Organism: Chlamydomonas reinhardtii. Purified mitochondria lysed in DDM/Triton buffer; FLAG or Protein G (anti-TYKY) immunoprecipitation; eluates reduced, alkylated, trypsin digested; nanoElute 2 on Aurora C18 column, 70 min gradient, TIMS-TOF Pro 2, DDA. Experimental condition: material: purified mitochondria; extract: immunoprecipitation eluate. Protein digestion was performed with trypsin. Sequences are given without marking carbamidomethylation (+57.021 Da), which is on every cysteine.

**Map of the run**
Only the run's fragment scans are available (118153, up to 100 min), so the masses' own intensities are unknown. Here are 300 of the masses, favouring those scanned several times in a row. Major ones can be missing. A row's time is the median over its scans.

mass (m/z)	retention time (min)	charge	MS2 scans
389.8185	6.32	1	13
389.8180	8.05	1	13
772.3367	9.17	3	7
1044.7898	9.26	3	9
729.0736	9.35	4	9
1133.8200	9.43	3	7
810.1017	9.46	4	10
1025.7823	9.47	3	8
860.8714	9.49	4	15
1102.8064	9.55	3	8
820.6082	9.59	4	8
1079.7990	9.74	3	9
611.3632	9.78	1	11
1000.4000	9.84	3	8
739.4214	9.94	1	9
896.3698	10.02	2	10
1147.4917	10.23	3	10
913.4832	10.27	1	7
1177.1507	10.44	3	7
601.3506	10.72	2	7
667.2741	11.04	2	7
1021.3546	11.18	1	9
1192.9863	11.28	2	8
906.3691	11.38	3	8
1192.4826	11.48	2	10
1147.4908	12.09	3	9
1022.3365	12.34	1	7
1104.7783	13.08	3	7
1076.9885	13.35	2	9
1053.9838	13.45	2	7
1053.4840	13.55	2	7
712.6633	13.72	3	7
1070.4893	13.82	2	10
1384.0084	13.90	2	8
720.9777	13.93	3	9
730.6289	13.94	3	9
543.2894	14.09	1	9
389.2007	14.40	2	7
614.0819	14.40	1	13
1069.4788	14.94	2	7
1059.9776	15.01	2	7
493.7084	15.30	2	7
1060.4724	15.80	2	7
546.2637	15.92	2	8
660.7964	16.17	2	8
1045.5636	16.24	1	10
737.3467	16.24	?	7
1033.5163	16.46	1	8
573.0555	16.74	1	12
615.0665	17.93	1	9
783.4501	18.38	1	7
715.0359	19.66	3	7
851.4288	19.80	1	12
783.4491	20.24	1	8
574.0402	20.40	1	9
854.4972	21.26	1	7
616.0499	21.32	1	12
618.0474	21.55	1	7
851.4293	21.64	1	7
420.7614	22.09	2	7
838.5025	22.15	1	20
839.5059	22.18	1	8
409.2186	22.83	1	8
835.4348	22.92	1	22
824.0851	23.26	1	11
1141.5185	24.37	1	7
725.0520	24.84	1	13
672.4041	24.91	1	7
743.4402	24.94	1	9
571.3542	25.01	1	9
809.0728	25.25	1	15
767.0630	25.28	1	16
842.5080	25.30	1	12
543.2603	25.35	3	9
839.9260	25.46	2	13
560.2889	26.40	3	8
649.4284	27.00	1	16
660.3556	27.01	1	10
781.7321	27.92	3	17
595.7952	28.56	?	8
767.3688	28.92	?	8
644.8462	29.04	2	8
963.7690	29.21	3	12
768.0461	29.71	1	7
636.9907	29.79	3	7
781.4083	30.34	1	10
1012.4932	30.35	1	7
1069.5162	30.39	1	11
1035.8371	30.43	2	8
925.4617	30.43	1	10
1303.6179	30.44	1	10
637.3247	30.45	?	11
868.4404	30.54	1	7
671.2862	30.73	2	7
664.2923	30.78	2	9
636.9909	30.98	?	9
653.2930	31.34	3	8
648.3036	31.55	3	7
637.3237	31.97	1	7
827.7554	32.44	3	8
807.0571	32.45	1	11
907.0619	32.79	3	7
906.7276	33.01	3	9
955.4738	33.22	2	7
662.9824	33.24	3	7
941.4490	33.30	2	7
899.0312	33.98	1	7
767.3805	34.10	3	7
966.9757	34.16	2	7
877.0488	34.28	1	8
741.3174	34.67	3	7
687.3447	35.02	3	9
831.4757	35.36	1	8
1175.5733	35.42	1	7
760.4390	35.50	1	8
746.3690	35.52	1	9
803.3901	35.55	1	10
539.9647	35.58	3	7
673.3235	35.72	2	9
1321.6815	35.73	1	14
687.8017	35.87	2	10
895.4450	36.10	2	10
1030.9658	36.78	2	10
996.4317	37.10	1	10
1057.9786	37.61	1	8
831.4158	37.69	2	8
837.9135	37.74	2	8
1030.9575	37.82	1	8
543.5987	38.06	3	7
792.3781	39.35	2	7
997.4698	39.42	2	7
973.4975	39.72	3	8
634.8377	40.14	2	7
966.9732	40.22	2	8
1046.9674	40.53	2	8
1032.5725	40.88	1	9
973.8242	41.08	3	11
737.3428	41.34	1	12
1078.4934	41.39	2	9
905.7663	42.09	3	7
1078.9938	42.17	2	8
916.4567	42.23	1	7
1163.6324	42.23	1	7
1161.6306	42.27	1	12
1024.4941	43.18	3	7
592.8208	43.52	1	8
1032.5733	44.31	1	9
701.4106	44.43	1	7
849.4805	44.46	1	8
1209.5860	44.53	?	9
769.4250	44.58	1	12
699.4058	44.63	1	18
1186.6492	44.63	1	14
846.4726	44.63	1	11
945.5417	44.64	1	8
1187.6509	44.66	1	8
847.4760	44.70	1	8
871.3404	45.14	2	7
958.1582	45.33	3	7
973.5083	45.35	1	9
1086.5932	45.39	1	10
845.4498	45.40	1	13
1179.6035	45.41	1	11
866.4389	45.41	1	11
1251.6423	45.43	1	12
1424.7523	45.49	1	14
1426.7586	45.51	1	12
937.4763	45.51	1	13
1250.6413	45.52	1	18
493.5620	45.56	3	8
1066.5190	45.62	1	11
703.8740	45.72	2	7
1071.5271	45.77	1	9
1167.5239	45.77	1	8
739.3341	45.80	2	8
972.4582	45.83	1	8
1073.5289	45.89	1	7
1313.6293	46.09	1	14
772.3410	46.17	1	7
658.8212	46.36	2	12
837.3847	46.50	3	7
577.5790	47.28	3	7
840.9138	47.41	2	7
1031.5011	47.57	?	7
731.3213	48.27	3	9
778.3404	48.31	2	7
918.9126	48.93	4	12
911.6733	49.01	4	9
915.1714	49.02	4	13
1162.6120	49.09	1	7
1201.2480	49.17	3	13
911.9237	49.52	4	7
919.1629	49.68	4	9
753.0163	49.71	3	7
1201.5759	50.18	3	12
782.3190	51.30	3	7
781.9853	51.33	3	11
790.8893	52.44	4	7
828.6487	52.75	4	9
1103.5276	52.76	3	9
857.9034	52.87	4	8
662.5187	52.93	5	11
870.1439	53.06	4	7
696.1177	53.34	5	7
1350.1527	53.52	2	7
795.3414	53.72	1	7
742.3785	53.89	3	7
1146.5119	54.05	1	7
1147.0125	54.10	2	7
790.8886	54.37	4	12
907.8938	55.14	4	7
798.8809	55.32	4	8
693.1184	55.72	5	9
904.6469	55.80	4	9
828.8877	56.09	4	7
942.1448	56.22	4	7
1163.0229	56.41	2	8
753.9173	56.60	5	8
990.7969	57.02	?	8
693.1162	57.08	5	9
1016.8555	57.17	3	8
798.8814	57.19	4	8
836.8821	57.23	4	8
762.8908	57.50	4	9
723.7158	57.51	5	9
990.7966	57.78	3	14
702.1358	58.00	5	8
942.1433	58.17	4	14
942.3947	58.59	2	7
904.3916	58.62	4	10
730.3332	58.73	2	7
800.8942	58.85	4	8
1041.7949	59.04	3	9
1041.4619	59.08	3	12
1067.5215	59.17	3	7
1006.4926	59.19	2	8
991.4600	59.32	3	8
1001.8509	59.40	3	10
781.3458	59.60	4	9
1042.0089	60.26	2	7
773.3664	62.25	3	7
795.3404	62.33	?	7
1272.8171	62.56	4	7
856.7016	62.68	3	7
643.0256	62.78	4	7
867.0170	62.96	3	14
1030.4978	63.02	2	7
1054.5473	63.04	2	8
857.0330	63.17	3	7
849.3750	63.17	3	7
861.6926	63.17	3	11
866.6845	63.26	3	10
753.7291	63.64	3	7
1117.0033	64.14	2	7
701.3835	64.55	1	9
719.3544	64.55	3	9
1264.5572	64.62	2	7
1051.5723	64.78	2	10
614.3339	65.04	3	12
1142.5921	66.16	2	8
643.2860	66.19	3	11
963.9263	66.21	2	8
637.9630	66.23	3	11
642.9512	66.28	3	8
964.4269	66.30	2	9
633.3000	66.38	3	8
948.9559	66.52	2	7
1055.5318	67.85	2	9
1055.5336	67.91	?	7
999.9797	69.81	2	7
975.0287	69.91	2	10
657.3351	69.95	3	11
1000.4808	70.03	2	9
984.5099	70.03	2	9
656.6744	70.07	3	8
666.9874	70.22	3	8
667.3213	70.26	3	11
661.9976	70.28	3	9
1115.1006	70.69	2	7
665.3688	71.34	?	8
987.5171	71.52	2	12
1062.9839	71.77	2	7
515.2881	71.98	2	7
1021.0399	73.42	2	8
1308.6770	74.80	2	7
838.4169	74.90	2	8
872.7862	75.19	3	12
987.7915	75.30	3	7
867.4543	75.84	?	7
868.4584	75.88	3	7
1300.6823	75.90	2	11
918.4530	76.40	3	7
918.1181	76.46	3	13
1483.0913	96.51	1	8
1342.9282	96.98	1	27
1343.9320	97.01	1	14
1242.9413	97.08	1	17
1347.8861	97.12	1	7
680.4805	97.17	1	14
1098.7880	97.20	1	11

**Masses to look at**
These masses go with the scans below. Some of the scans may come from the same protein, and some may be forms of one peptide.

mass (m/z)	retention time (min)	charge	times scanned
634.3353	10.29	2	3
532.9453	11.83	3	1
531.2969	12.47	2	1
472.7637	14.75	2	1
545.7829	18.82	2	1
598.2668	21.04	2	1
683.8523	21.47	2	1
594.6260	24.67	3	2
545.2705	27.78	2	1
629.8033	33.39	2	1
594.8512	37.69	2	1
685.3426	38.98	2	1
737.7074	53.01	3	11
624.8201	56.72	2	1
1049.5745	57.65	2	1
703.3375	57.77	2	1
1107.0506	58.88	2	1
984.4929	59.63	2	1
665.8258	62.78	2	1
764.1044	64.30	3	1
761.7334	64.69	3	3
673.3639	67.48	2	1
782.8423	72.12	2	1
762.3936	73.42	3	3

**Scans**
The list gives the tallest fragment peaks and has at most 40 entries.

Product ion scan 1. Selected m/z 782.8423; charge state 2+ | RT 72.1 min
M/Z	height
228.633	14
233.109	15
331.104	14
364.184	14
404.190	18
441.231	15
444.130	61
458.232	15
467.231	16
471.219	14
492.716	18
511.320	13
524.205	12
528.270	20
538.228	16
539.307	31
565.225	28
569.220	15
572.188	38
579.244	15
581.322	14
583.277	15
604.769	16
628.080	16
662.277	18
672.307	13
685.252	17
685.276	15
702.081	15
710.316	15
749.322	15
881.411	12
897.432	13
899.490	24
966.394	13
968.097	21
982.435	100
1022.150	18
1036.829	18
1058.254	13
Ranked matches: unassigned

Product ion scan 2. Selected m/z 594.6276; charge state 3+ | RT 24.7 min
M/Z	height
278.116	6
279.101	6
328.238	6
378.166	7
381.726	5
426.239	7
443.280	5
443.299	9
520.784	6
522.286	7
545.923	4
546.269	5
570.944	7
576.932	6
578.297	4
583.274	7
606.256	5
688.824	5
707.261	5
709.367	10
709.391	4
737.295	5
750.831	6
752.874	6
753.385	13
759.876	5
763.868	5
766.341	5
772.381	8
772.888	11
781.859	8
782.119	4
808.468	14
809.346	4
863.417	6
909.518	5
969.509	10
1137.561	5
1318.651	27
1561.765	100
Ranked matches:
1. GYGSVYDMTVHEPAKK	very high
Protein: Amidinotransferase (CHLRE_06g267350v5, A0A2K3DN34)
Interpreted peaks: b3 = 278.116; internal-YD = 279.101; y3-H2O = 328.238; internal-VYD = 378.166; internal-EPAK = 426.239; y4 = 443.299; y9^2 = 520.784; y10^2 = 578.297; y12^2 = 709.367; y6 = 709.391; y13^2 = 752.874; y14-H2O^2 = 772.381; y14-NH3^2 = 772.888; y7 = 808.468; y8 = 909.518; y10-H2O = 1137.561; y11 = 1318.651; y14 = 1561.765

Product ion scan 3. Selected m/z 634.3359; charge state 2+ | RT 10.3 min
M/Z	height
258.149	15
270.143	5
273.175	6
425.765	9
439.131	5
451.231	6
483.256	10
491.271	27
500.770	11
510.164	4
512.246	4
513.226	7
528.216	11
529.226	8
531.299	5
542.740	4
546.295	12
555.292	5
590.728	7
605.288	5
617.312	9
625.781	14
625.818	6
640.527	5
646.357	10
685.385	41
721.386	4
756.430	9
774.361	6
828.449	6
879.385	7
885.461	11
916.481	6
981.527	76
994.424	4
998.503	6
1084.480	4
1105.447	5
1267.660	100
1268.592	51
Ranked matches:
1. ASQPGAAPGMKPR	high
Protein: Probable acetate kinase (CHLRE_17g709850v5, A0A2K3CPG8)
Interpreted peaks: internal-PGAAPG = 451.231; y10^2 = 491.271; b6 = 512.246; y4 = 531.299; y11^2 = 555.292; precursor-NH3^2 = 625.818; y6 = 685.385; y7 = 756.430; y10 = 981.527; precursor = 1267.660

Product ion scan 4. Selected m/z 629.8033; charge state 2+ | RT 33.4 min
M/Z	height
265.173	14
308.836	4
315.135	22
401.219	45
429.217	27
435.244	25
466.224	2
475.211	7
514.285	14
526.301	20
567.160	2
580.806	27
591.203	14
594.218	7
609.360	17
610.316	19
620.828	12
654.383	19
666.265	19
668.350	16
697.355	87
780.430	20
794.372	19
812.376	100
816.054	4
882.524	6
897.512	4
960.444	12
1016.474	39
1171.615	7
Ranked matches:
1. ELGFDSSNVYK	high
Protein: FAD-binding FR-type domain-containing protein (CHLRE_11g481126v5, A0A2K3D8R9)
Interpreted peaks: b4-H2O = 429.217; y5 = 610.316; y6 = 697.355; y7-H2O = 794.372; y7 = 812.376; y9 = 1016.474

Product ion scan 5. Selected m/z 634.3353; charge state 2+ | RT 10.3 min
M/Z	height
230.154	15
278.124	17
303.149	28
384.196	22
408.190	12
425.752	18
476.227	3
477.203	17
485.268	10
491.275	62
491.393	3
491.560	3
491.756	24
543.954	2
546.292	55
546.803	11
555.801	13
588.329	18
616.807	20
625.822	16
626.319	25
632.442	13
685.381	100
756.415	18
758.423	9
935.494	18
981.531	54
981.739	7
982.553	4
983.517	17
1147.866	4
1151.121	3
Same precursor as scan 3 and at about the same time. The peaks in common include scan 3's y6, y7 and y10.
Ranked matches:
1. ASQPGAAPGMKPR	high
Protein: Probable acetate kinase (CHLRE_17g709850v5, A0A2K3CPG8)
Interpreted peaks: y5 = 588.329; precursor-NH3^2 = 625.822; y6 = 685.381; y7 = 756.415; y10 = 981.531

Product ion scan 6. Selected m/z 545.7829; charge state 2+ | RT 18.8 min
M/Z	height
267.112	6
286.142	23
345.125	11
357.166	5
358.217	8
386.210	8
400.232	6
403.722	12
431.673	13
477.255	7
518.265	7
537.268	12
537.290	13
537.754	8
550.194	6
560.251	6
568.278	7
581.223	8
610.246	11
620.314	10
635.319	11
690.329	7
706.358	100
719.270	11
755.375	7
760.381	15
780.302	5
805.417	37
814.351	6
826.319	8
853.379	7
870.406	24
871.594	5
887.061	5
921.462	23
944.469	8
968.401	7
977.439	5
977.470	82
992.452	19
Ranked matches:
1. IGDVANCTLK	very high
Protein: Probable acetate kinase (CHLRE_17g709850v5, A0A2K3CPG8)
Interpreted peaks: b3 = 286.142; precursor-NH3^2 = 537.268; y5 = 635.319; y6 = 706.358; y7 = 805.417; b8-NH3 = 814.351; b9 = 944.469; y9 = 977.470

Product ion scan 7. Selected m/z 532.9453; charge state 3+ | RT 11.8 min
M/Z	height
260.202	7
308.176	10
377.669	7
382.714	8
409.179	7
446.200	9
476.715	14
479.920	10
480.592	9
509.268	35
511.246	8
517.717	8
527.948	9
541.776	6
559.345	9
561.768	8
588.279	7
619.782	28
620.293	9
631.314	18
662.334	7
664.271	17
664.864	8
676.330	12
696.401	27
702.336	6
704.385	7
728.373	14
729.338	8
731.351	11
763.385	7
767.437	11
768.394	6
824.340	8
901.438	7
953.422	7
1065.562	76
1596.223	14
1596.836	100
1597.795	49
Ranked matches:
1. AAEKEAETAHAELVK	very high
Protein: Flagellar protofilament ribbon protein (RIB43a, Q9M6B0)
Interpreted peaks: y14^3 = 509.268; b5-H2O = 511.246; y5 = 559.345; b12^2 = 619.782; b13^2 = 676.330; y6 = 696.401; b7 = 729.338; y14^2 = 763.385; y7 = 767.437; b9 = 901.438

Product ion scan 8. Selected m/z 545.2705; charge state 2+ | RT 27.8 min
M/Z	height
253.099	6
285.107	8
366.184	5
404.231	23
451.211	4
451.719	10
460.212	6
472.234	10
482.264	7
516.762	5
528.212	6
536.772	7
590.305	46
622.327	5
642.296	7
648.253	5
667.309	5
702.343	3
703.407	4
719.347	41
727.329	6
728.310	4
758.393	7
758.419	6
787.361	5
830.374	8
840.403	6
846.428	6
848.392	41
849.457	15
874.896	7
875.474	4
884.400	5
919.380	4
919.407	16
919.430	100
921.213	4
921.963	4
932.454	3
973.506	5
Ranked matches:
1. GLAEEWTQR	very high
Protein: Amidinotransferase (CHLRE_06g267350v5, A0A2K3DN34)
Interpreted peaks: y3 = 404.231; y7-H2O^2 = 451.211; y7^2 = 460.212; y8^2 = 516.762; y4 = 590.305; y5 = 719.347; b7 = 787.361; y6-H2O = 830.374; y6 = 848.392; y7 = 919.430

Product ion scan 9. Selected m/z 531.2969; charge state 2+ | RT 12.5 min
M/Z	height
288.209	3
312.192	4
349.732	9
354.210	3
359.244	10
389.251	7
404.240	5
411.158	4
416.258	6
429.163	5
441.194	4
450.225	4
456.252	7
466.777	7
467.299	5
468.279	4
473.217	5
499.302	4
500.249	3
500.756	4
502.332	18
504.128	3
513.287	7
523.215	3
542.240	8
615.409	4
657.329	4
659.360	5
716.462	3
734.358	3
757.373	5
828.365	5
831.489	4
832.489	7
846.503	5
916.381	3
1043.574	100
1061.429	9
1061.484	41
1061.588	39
Ranked matches:
1. ETDTLLNKK	very high
Protein: Probable acetate kinase (CHLRE_17g709850v5, A0A2K3CPG8)
Interpreted peaks: y6-H2O^2 = 349.732; y3 = 389.251; y7^2 = 416.258; b4-H2O = 429.163; y8^2 = 466.777; y4 = 502.332; b5-H2O = 542.240; y5 = 615.409; y6 = 716.462; y7 = 831.489

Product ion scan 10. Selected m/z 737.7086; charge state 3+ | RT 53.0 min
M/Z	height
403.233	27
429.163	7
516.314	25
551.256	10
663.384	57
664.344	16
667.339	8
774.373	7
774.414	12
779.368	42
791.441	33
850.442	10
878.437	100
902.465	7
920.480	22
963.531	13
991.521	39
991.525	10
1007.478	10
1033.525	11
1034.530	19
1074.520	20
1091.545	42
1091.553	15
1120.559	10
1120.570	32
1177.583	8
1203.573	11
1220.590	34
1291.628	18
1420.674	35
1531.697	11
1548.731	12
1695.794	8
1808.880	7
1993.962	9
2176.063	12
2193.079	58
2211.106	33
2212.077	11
Ranked matches:
1. LGEHNIDVLEGNEQFINAAK	very high
Protein: Trypsin (P00761, Sus scrofa), a common contaminant
Interpreted peaks: y4 = 403.233; y5 = 516.314; b5 = 551.256; y6 = 663.384; b6 = 664.344; y12^2 = 667.339; y7-NH3 = 774.414; b7 = 779.368; y7 = 791.441; a8 = 850.442; b8 = 878.437; y8-H2O = 902.465; y8 = 920.480; a9 = 963.531; b9 = 991.521; y9 = 1034.530; y10-NH3 = 1074.520; y10 = 1091.545; b10 = 1120.559; b11 = 1177.583; y11-NH3 = 1203.573; y11 = 1220.590; b12 = 1291.628; b13 = 1420.674; b14-NH3 = 1531.697; b14 = 1548.731; b15 = 1695.794; b16 = 1808.880; b18 = 1993.962; precursor = 2211.106

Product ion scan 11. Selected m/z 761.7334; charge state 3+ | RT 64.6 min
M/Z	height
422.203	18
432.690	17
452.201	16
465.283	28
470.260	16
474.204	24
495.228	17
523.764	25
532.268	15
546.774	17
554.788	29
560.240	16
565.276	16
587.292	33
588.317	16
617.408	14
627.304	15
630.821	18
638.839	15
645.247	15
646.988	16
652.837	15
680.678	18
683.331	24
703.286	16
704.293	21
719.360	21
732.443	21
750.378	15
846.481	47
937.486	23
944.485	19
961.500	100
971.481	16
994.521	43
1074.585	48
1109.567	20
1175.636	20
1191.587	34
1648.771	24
Ranked matches:
1. IITHPNFNGNTLDNDIMLIK	high
Protein: Trypsin (P00761, Sus scrofa), a common contaminant
Interpreted peaks: b4 = 465.283; internal-NDIM = 474.204; b10^2 = 554.788; y10^2 = 588.317; y5 = 617.408; b12-H2O^2 = 652.837; b13^2 = 719.360; y6 = 732.443; y7 = 846.481; b8 = 937.486; y8-NH3 = 944.485; y8 = 961.500; b9 = 994.521; y9 = 1074.585; y10 = 1175.636; b11-H2O = 1191.587; b15-H2O = 1648.771

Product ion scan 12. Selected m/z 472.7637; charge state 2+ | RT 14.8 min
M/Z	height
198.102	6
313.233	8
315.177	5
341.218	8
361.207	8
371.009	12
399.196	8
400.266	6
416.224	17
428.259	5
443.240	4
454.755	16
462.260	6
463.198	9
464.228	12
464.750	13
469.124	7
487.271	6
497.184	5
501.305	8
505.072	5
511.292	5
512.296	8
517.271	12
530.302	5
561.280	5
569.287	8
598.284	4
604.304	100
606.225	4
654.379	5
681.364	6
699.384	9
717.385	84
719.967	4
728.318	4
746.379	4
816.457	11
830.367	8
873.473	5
Ranked matches:
1. AGVISTPGSR	very high
Protein: Probable acetate kinase (CHLRE_17g709850v5, A0A2K3CPG8)
Interpreted peaks: b4 = 341.218; y4-NH3 = 399.196; y4 = 416.224; b6-H2O = 511.292; y5 = 517.271; y6 = 604.304; y7-H2O = 699.384; y7 = 717.385; y8 = 816.457; y9 = 873.473

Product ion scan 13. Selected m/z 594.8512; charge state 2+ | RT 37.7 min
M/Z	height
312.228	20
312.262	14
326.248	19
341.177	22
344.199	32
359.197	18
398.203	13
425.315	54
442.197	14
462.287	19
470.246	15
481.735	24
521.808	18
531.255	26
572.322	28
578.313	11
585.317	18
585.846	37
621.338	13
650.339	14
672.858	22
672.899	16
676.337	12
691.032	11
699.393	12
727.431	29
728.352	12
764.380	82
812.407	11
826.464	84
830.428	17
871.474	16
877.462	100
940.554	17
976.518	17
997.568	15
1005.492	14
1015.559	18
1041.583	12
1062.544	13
Ranked matches:
1. VLVLN[Deamidated]AGSSSLK	very low
Protein: Probable acetate kinase (CHLRE_17g709850v5, A0A2K3CPG8), if the peptide is right
Interpreted peaks: b3 = 312.228; b4 = 425.315; y6 = 578.313; precursor-H2O^2 = 585.846; y8 = 764.380; y9 = 877.462; y10 = 976.518

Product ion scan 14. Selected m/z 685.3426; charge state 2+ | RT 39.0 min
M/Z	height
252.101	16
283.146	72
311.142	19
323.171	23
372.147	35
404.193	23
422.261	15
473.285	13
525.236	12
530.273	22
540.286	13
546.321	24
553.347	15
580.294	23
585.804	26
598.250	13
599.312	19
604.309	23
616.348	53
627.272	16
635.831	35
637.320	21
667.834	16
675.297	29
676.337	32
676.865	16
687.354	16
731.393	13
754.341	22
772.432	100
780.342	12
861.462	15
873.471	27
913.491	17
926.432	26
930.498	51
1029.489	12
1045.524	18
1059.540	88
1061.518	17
Ranked matches:
1. YFEGTGVLVNDR	very high
Protein: Amidinotransferase (CHLRE_06g267350v5, A0A2K3DN34)
Interpreted peaks: a2 = 283.146; b2 = 311.142; y3 = 404.193; y10^2 = 530.273; b5 = 598.250; y5-NH3 = 599.312; y5 = 616.348; precursor-H2O^2 = 676.337; b7 = 754.341; y7 = 772.432; y8 = 873.471; y9 = 930.498; y10 = 1059.540

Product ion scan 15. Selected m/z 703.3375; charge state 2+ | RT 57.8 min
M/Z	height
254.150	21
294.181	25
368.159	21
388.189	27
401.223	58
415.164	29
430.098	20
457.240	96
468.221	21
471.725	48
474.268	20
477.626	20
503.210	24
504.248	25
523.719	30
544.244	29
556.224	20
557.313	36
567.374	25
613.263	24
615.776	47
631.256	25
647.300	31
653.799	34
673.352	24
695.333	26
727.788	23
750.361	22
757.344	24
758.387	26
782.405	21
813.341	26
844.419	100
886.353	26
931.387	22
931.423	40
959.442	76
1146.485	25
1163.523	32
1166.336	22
Against scan 4, the neutral mass is about 147.07 Da heavier. Moved by the same mass: that scan's y6 to 844.419 (y7 here), y7 to 959.442 (y8 here), y9 to 1163.523 (y10 here).
Ranked matches:
1. ELGFDSSNVYKF	high
Protein: FAD-binding FR-type domain-containing protein (CHLRE_11g481126v5, A0A2K3D8R9)
Interpreted peaks: y2 = 294.181; y3 = 457.240; b5-H2O = 544.244; y7 = 844.419; b9-H2O = 931.423; y8 = 959.442; y10-NH3 = 1146.485; y10 = 1163.523

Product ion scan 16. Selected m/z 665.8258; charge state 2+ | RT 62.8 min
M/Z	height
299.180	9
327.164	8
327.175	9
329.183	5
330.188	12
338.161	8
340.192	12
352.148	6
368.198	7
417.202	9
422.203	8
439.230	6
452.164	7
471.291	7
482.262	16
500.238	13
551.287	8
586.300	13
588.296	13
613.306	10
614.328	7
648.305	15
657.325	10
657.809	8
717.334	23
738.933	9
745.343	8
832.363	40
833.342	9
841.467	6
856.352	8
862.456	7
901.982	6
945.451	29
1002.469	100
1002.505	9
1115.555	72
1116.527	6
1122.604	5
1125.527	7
Ranked matches:
1. SQLGLDMFTYR	very high
Protein: Probable acetate kinase (CHLRE_17g709850v5, A0A2K3CPG8)
Interpreted peaks: b3 = 329.183; b4-H2O = 368.198; y3-NH3 = 422.203; y3 = 439.230; b5-NH3 = 482.262; y4 = 586.300; y10-H2O^2 = 613.306; precursor-NH3^2 = 657.325; y5 = 717.334; b7 = 745.343; y6 = 832.363; y7 = 945.451; y8 = 1002.469; y9 = 1115.555

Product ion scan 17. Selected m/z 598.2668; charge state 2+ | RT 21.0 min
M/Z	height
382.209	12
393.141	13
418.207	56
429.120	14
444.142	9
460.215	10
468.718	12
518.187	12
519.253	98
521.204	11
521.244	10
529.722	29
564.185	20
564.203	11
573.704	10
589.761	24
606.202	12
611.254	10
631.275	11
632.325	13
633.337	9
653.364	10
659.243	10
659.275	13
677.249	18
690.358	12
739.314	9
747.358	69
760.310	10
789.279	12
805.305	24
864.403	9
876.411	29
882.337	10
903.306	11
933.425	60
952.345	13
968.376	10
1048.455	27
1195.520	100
Ranked matches:
1. FDGEDLTAGDR	very high
Protein: Flagellar protofilament ribbon protein (RIB43a, Q9M6B0)
Interpreted peaks: y4 = 418.207; y5 = 519.253; b5 = 564.185; precursor-NH3^2 = 589.761; y6 = 632.325; b6-H2O = 659.275; y7 = 747.358; b7-H2O = 760.310; y8 = 876.411; y9 = 933.425; y10 = 1048.455; precursor = 1195.520

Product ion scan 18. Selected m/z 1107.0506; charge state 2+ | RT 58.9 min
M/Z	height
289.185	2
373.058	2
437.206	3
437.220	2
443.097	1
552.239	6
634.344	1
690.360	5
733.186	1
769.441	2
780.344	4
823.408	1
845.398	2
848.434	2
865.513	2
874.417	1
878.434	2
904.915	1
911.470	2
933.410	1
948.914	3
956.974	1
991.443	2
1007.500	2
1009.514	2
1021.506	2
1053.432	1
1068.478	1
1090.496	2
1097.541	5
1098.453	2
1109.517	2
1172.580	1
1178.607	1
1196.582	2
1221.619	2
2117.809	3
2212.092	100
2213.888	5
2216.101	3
Ranked matches:
1. LGEHN[Deamidated]IDVLEGNEQFINAAK selected as M+1	low
Protein: Trypsin (P00761, Sus scrofa), a common contaminant, if the peptide is right
Interpreted peaks: y3 = 289.185; b4 = 437.220; b5 = 552.239; b7 = 780.344; y17^2 = 956.974; y18^2 = 1021.506; precursor-H2O^2 = 1097.541; precursor = 2212.092

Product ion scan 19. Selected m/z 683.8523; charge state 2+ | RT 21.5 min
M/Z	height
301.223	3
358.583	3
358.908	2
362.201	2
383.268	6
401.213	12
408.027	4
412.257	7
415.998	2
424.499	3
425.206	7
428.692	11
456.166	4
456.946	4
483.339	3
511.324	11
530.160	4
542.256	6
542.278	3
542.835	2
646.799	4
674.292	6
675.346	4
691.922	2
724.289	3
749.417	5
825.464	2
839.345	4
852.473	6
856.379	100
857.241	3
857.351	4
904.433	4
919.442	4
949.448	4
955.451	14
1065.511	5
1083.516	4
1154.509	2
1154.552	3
Ranked matches:
1. LVAQVPNEDPER	high
Protein: Flagellar protofilament ribbon protein (RIB43a, Q9M6B0)
Interpreted peaks: y3 = 401.213; b4 = 412.257; y7^2 = 428.692; b5 = 511.324; y9^2 = 542.256; precursor-NH3^2 = 675.346; y7-NH3 = 839.345; y7 = 856.379; b9-NH3 = 949.448; y8 = 955.451; y9-H2O = 1065.511; y9 = 1083.516; y10 = 1154.552

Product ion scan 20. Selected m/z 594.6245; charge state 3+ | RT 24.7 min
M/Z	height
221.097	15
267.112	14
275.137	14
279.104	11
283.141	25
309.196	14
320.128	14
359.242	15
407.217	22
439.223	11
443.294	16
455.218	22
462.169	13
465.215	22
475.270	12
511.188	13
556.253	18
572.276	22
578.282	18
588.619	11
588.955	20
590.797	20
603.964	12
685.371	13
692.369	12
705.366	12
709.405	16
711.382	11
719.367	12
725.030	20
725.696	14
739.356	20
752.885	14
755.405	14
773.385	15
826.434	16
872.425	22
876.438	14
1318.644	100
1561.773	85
The same precursor as scan 2 and at about the same time. Recurring here: scan 2's y4, y6, y11, y13^2 and y14.
Ranked matches:
1. GYGSVYDMTVHEPAKK	high
Protein: Amidinotransferase (CHLRE_06g267350v5, A0A2K3DN34)
Interpreted peaks: y4 = 443.294; internal-YDMT = 511.188; precursor-H2O^3 = 588.619; precursor-NH3^3 = 588.955; y6-NH3 = 692.369; y6 = 709.405; y13^2 = 752.885; y11 = 1318.644; y14 = 1561.773

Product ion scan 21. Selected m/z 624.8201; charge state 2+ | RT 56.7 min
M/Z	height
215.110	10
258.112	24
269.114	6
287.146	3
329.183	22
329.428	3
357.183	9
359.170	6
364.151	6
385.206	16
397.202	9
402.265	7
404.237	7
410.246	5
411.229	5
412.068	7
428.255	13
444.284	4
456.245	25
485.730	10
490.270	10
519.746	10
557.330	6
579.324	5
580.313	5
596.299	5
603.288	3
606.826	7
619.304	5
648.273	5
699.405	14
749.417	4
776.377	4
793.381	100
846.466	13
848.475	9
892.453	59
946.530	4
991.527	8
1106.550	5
Ranked matches:
1. AADVVPTFDWK	high
Protein: NADH:ubiquinone oxidoreductase 13 kD-like subunit (CHLRE_03g178250v5, Q6UP30)
Interpreted peaks: b3 = 258.112; a4 = 329.183; b4 = 357.183; internal-TFD = 364.151; internal-ADVV = 385.206; y6^2 = 397.202; b5 = 456.245; y6 = 793.381; y7 = 892.453; y8 = 991.527; y9 = 1106.550

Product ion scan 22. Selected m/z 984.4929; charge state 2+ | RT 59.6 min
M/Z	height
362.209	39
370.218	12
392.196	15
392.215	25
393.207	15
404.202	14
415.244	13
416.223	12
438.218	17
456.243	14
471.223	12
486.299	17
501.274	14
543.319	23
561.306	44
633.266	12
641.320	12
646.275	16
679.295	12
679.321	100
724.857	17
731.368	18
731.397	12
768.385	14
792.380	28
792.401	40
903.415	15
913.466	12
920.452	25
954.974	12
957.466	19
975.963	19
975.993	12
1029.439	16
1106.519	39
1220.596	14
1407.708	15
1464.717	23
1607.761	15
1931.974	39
Ranked matches:
1. LFTAAGTSLGEAGLGGQFDR	high
Protein: Probable acetate kinase (CHLRE_17g709850v5, A0A2K3CPG8)
Interpreted peaks: b3 = 362.209; b4-H2O = 415.244; b6 = 561.306; y6 = 679.321; b8-H2O = 731.368; y16^2 = 768.385; y7 = 792.401; y9-NH3 = 903.415; y9 = 920.452; precursor-NH3^2 = 975.993; y11 = 1106.519; y14 = 1407.708; y15 = 1464.717

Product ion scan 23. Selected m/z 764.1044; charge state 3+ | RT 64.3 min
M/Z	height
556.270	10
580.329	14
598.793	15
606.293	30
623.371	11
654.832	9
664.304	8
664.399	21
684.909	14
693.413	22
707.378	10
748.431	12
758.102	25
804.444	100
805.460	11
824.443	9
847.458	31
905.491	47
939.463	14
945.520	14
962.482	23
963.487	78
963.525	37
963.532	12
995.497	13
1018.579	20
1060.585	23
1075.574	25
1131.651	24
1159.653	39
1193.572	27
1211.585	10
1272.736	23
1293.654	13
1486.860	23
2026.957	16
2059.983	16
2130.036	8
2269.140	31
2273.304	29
Ranked matches:
1. IVHGLDLSQPVLLTPSSTATIK	high
Protein: Probable acetate kinase (CHLRE_17g709850v5, A0A2K3CPG8)
Interpreted peaks: b11^2 = 580.329; y13^2 = 664.399; b13-NH3^2 = 684.909; b13^2 = 693.413; b7 = 748.431; precursor-H2O^3 = 758.102; y8 = 804.444; y9 = 905.491; b9-H2O = 945.520; b9 = 963.525; y10 = 1018.579; b10 = 1060.585; y11 = 1131.651; b11 = 1159.653; b12 = 1272.736; b14 = 1486.860

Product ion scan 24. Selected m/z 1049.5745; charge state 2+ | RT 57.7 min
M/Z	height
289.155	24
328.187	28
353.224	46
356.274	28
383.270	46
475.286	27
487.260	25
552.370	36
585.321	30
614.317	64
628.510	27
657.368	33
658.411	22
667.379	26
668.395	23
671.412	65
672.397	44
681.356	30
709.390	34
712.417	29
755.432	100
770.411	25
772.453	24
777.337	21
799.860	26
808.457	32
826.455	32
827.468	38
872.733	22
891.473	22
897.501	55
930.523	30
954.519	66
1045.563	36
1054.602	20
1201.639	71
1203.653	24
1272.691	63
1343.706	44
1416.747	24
Ranked matches:
1. VALVSDVAAAGVDSATPVVGATK	very high
Protein: Amidinotransferase (CHLRE_06g267350v5, A0A2K3DN34)
Interpreted peaks: b4 = 383.270; y5 = 475.286; b6 = 585.321; y7 = 671.412; b8 = 755.432; y8 = 772.453; b9-H2O = 808.457; b9 = 826.455; b10 = 897.501; y10 = 930.523; b11 = 954.519; y11 = 1045.563; y13 = 1201.639; y14 = 1272.691; y15 = 1343.706

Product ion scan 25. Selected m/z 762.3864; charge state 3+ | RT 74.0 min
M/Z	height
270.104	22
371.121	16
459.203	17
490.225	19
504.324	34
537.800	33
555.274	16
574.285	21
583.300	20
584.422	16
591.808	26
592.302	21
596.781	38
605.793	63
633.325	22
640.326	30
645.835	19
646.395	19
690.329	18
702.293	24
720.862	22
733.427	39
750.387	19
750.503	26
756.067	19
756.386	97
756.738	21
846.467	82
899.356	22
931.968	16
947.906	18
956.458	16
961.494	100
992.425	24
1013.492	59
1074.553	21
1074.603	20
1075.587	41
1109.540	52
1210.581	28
Ranked matches:
1. IITHPNFNGN[Deamidated]TLDNDIMLIK selected as M+1	very low
2. IITHPN[Deamidated]FNGNTLDNDIMLIK selected as M+1	very low
Protein: Trypsin (P00761, Sus scrofa), a common contaminant, if the peptide is right
Interpreted peaks, taking the likeliest candidate: y4 = 504.324; y9^2 = 537.800; b10^2 = 555.274; b11-H2O^2 = 596.781; b11^2 = 605.793; y11^2 = 645.835; precursor-H2O^3 = 756.067; precursor-NH3^3 = 756.386; y7 = 846.467; b17^2 = 956.458; y8 = 961.494; y9 = 1074.603; b10 = 1109.540; b11 = 1210.581

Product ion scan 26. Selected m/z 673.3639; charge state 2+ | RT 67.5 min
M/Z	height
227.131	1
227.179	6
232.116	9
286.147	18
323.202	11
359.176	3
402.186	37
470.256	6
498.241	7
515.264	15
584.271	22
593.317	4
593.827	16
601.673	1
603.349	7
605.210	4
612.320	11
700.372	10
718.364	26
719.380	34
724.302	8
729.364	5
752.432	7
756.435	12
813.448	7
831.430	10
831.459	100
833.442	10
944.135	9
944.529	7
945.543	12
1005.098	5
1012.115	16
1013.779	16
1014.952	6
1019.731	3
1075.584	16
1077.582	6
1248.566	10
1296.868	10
Ranked matches:
1. AAQMLIDVLTDR	high
Protein: adenylate kinase (CHLRE_07g325723v5, A8JH21)
Interpreted peaks: b4 = 402.186; b5-NH3 = 498.241; b5 = 515.264; y10-H2O^2 = 593.317; y5 = 603.349; y6-H2O = 700.372; y6 = 718.364; y7-H2O = 813.448; y7 = 831.459; y8 = 944.529; y9 = 1075.584

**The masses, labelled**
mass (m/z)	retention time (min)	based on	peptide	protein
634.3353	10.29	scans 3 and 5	ASQPGAAPGMKPR	Probable acetate kinase (A0A2K3CPG8)
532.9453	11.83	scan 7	AAEKEAETAHAELVK	RIB43a
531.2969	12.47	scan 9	ETDTLLNKK	Probable acetate kinase (A0A2K3CPG8)
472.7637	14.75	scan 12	AGVISTPGSR	Probable acetate kinase (A0A2K3CPG8)
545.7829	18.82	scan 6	IGDVANCTLK	Probable acetate kinase (A0A2K3CPG8)
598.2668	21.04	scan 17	FDGEDLTAGDR	RIB43a
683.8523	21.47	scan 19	LVAQVPNEDPER	RIB43a
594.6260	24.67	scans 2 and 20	GYGSVYDMTVHEPAKK	Amidinotransferase (A0A2K3DN34)
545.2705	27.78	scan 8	GLAEEWTQR	Amidinotransferase (A0A2K3DN34)
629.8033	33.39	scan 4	ELGFDSSNVYK	FAD-binding FR-type domain-containing protein (A0A2K3D8R9)
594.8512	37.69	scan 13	VLVLN[Deamidated]AGSSSLK (only a guess)	Probable acetate kinase (A0A2K3CPG8), if the peptide is right
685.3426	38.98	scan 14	YFEGTGVLVNDR	Amidinotransferase (A0A2K3DN34)
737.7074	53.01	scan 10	LGEHNIDVLEGNEQFINAAK	Trypsin (P00761) of Sus scrofa, a contaminant
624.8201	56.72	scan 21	AADVVPTFDWK	NADH:ubiquinone oxidoreductase 13 kD-like subunit (Q6UP30)
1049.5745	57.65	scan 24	VALVSDVAAAGVDSATPVVGATK	Amidinotransferase (A0A2K3DN34)
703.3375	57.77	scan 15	ELGFDSSNVYKF	FAD-binding FR-type domain-containing protein (A0A2K3D8R9)
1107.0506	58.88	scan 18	LGEHN[Deamidated]IDVLEGNEQFINAAK selected as M+1 (uncertain)	Trypsin (P00761) of Sus scrofa, a contaminant, if the peptide is right
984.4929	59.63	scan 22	LFTAAGTSLGEAGLGGQFDR	Probable acetate kinase (A0A2K3CPG8)
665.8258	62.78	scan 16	SQLGLDMFTYR	Probable acetate kinase (A0A2K3CPG8)
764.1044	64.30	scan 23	IVHGLDLSQPVLLTPSSTATIK	Probable acetate kinase (A0A2K3CPG8)
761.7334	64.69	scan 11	IITHPNFNGNTLDNDIMLIK	Trypsin (P00761) of Sus scrofa, a contaminant
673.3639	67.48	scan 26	AAQMLIDVLTDR	adenylate kinase (A8JH21)
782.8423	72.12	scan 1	unknown	-
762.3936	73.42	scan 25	IITHPNFNGN[Deamidated]TLDNDIMLIK selected as M+1 (only a guess)	Trypsin (P00761) of Sus scrofa, a contaminant, if the peptide is right

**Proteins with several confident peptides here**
- Scans 2, 8, 14, 20 and 24: 4 peptides of Amidinotransferase (CHLRE_06g267350v5, A0A2K3DN34). These scans cover residues 160-182, 310-337 and 353-361 of its 496 residues.
- Scans 3, 5, 6, 9, 12, 16, 22 and 23: 7 peptides of Probable acetate kinase (CHLRE_17g709850v5, A0A2K3CPG8). These scans cover residues 18-60, 101-122, 271-279, 305-315 and 374-383 of its 414 residues. Scan 13 may belong here too.
- Scans 4 and 15: 2 peptides of FAD-binding FR-type domain-containing protein (CHLRE_11g481126v5, A0A2K3D8R9). These scans cover residues 238-249 of its 249 residues.
- Scans 7, 17 and 19: 3 peptides of Flagellar protofilament ribbon protein (RIB43a, Q9M6B0). These scans cover residues 4-15, 131-141 and 165-179 of its 367 residues.
- Scans 10 and 11: 2 peptides of Trypsin (P00761, Sus scrofa), a common contaminant. These scans cover residues 58-97 of its 231 residues. Scans 18 and 25 may belong here too.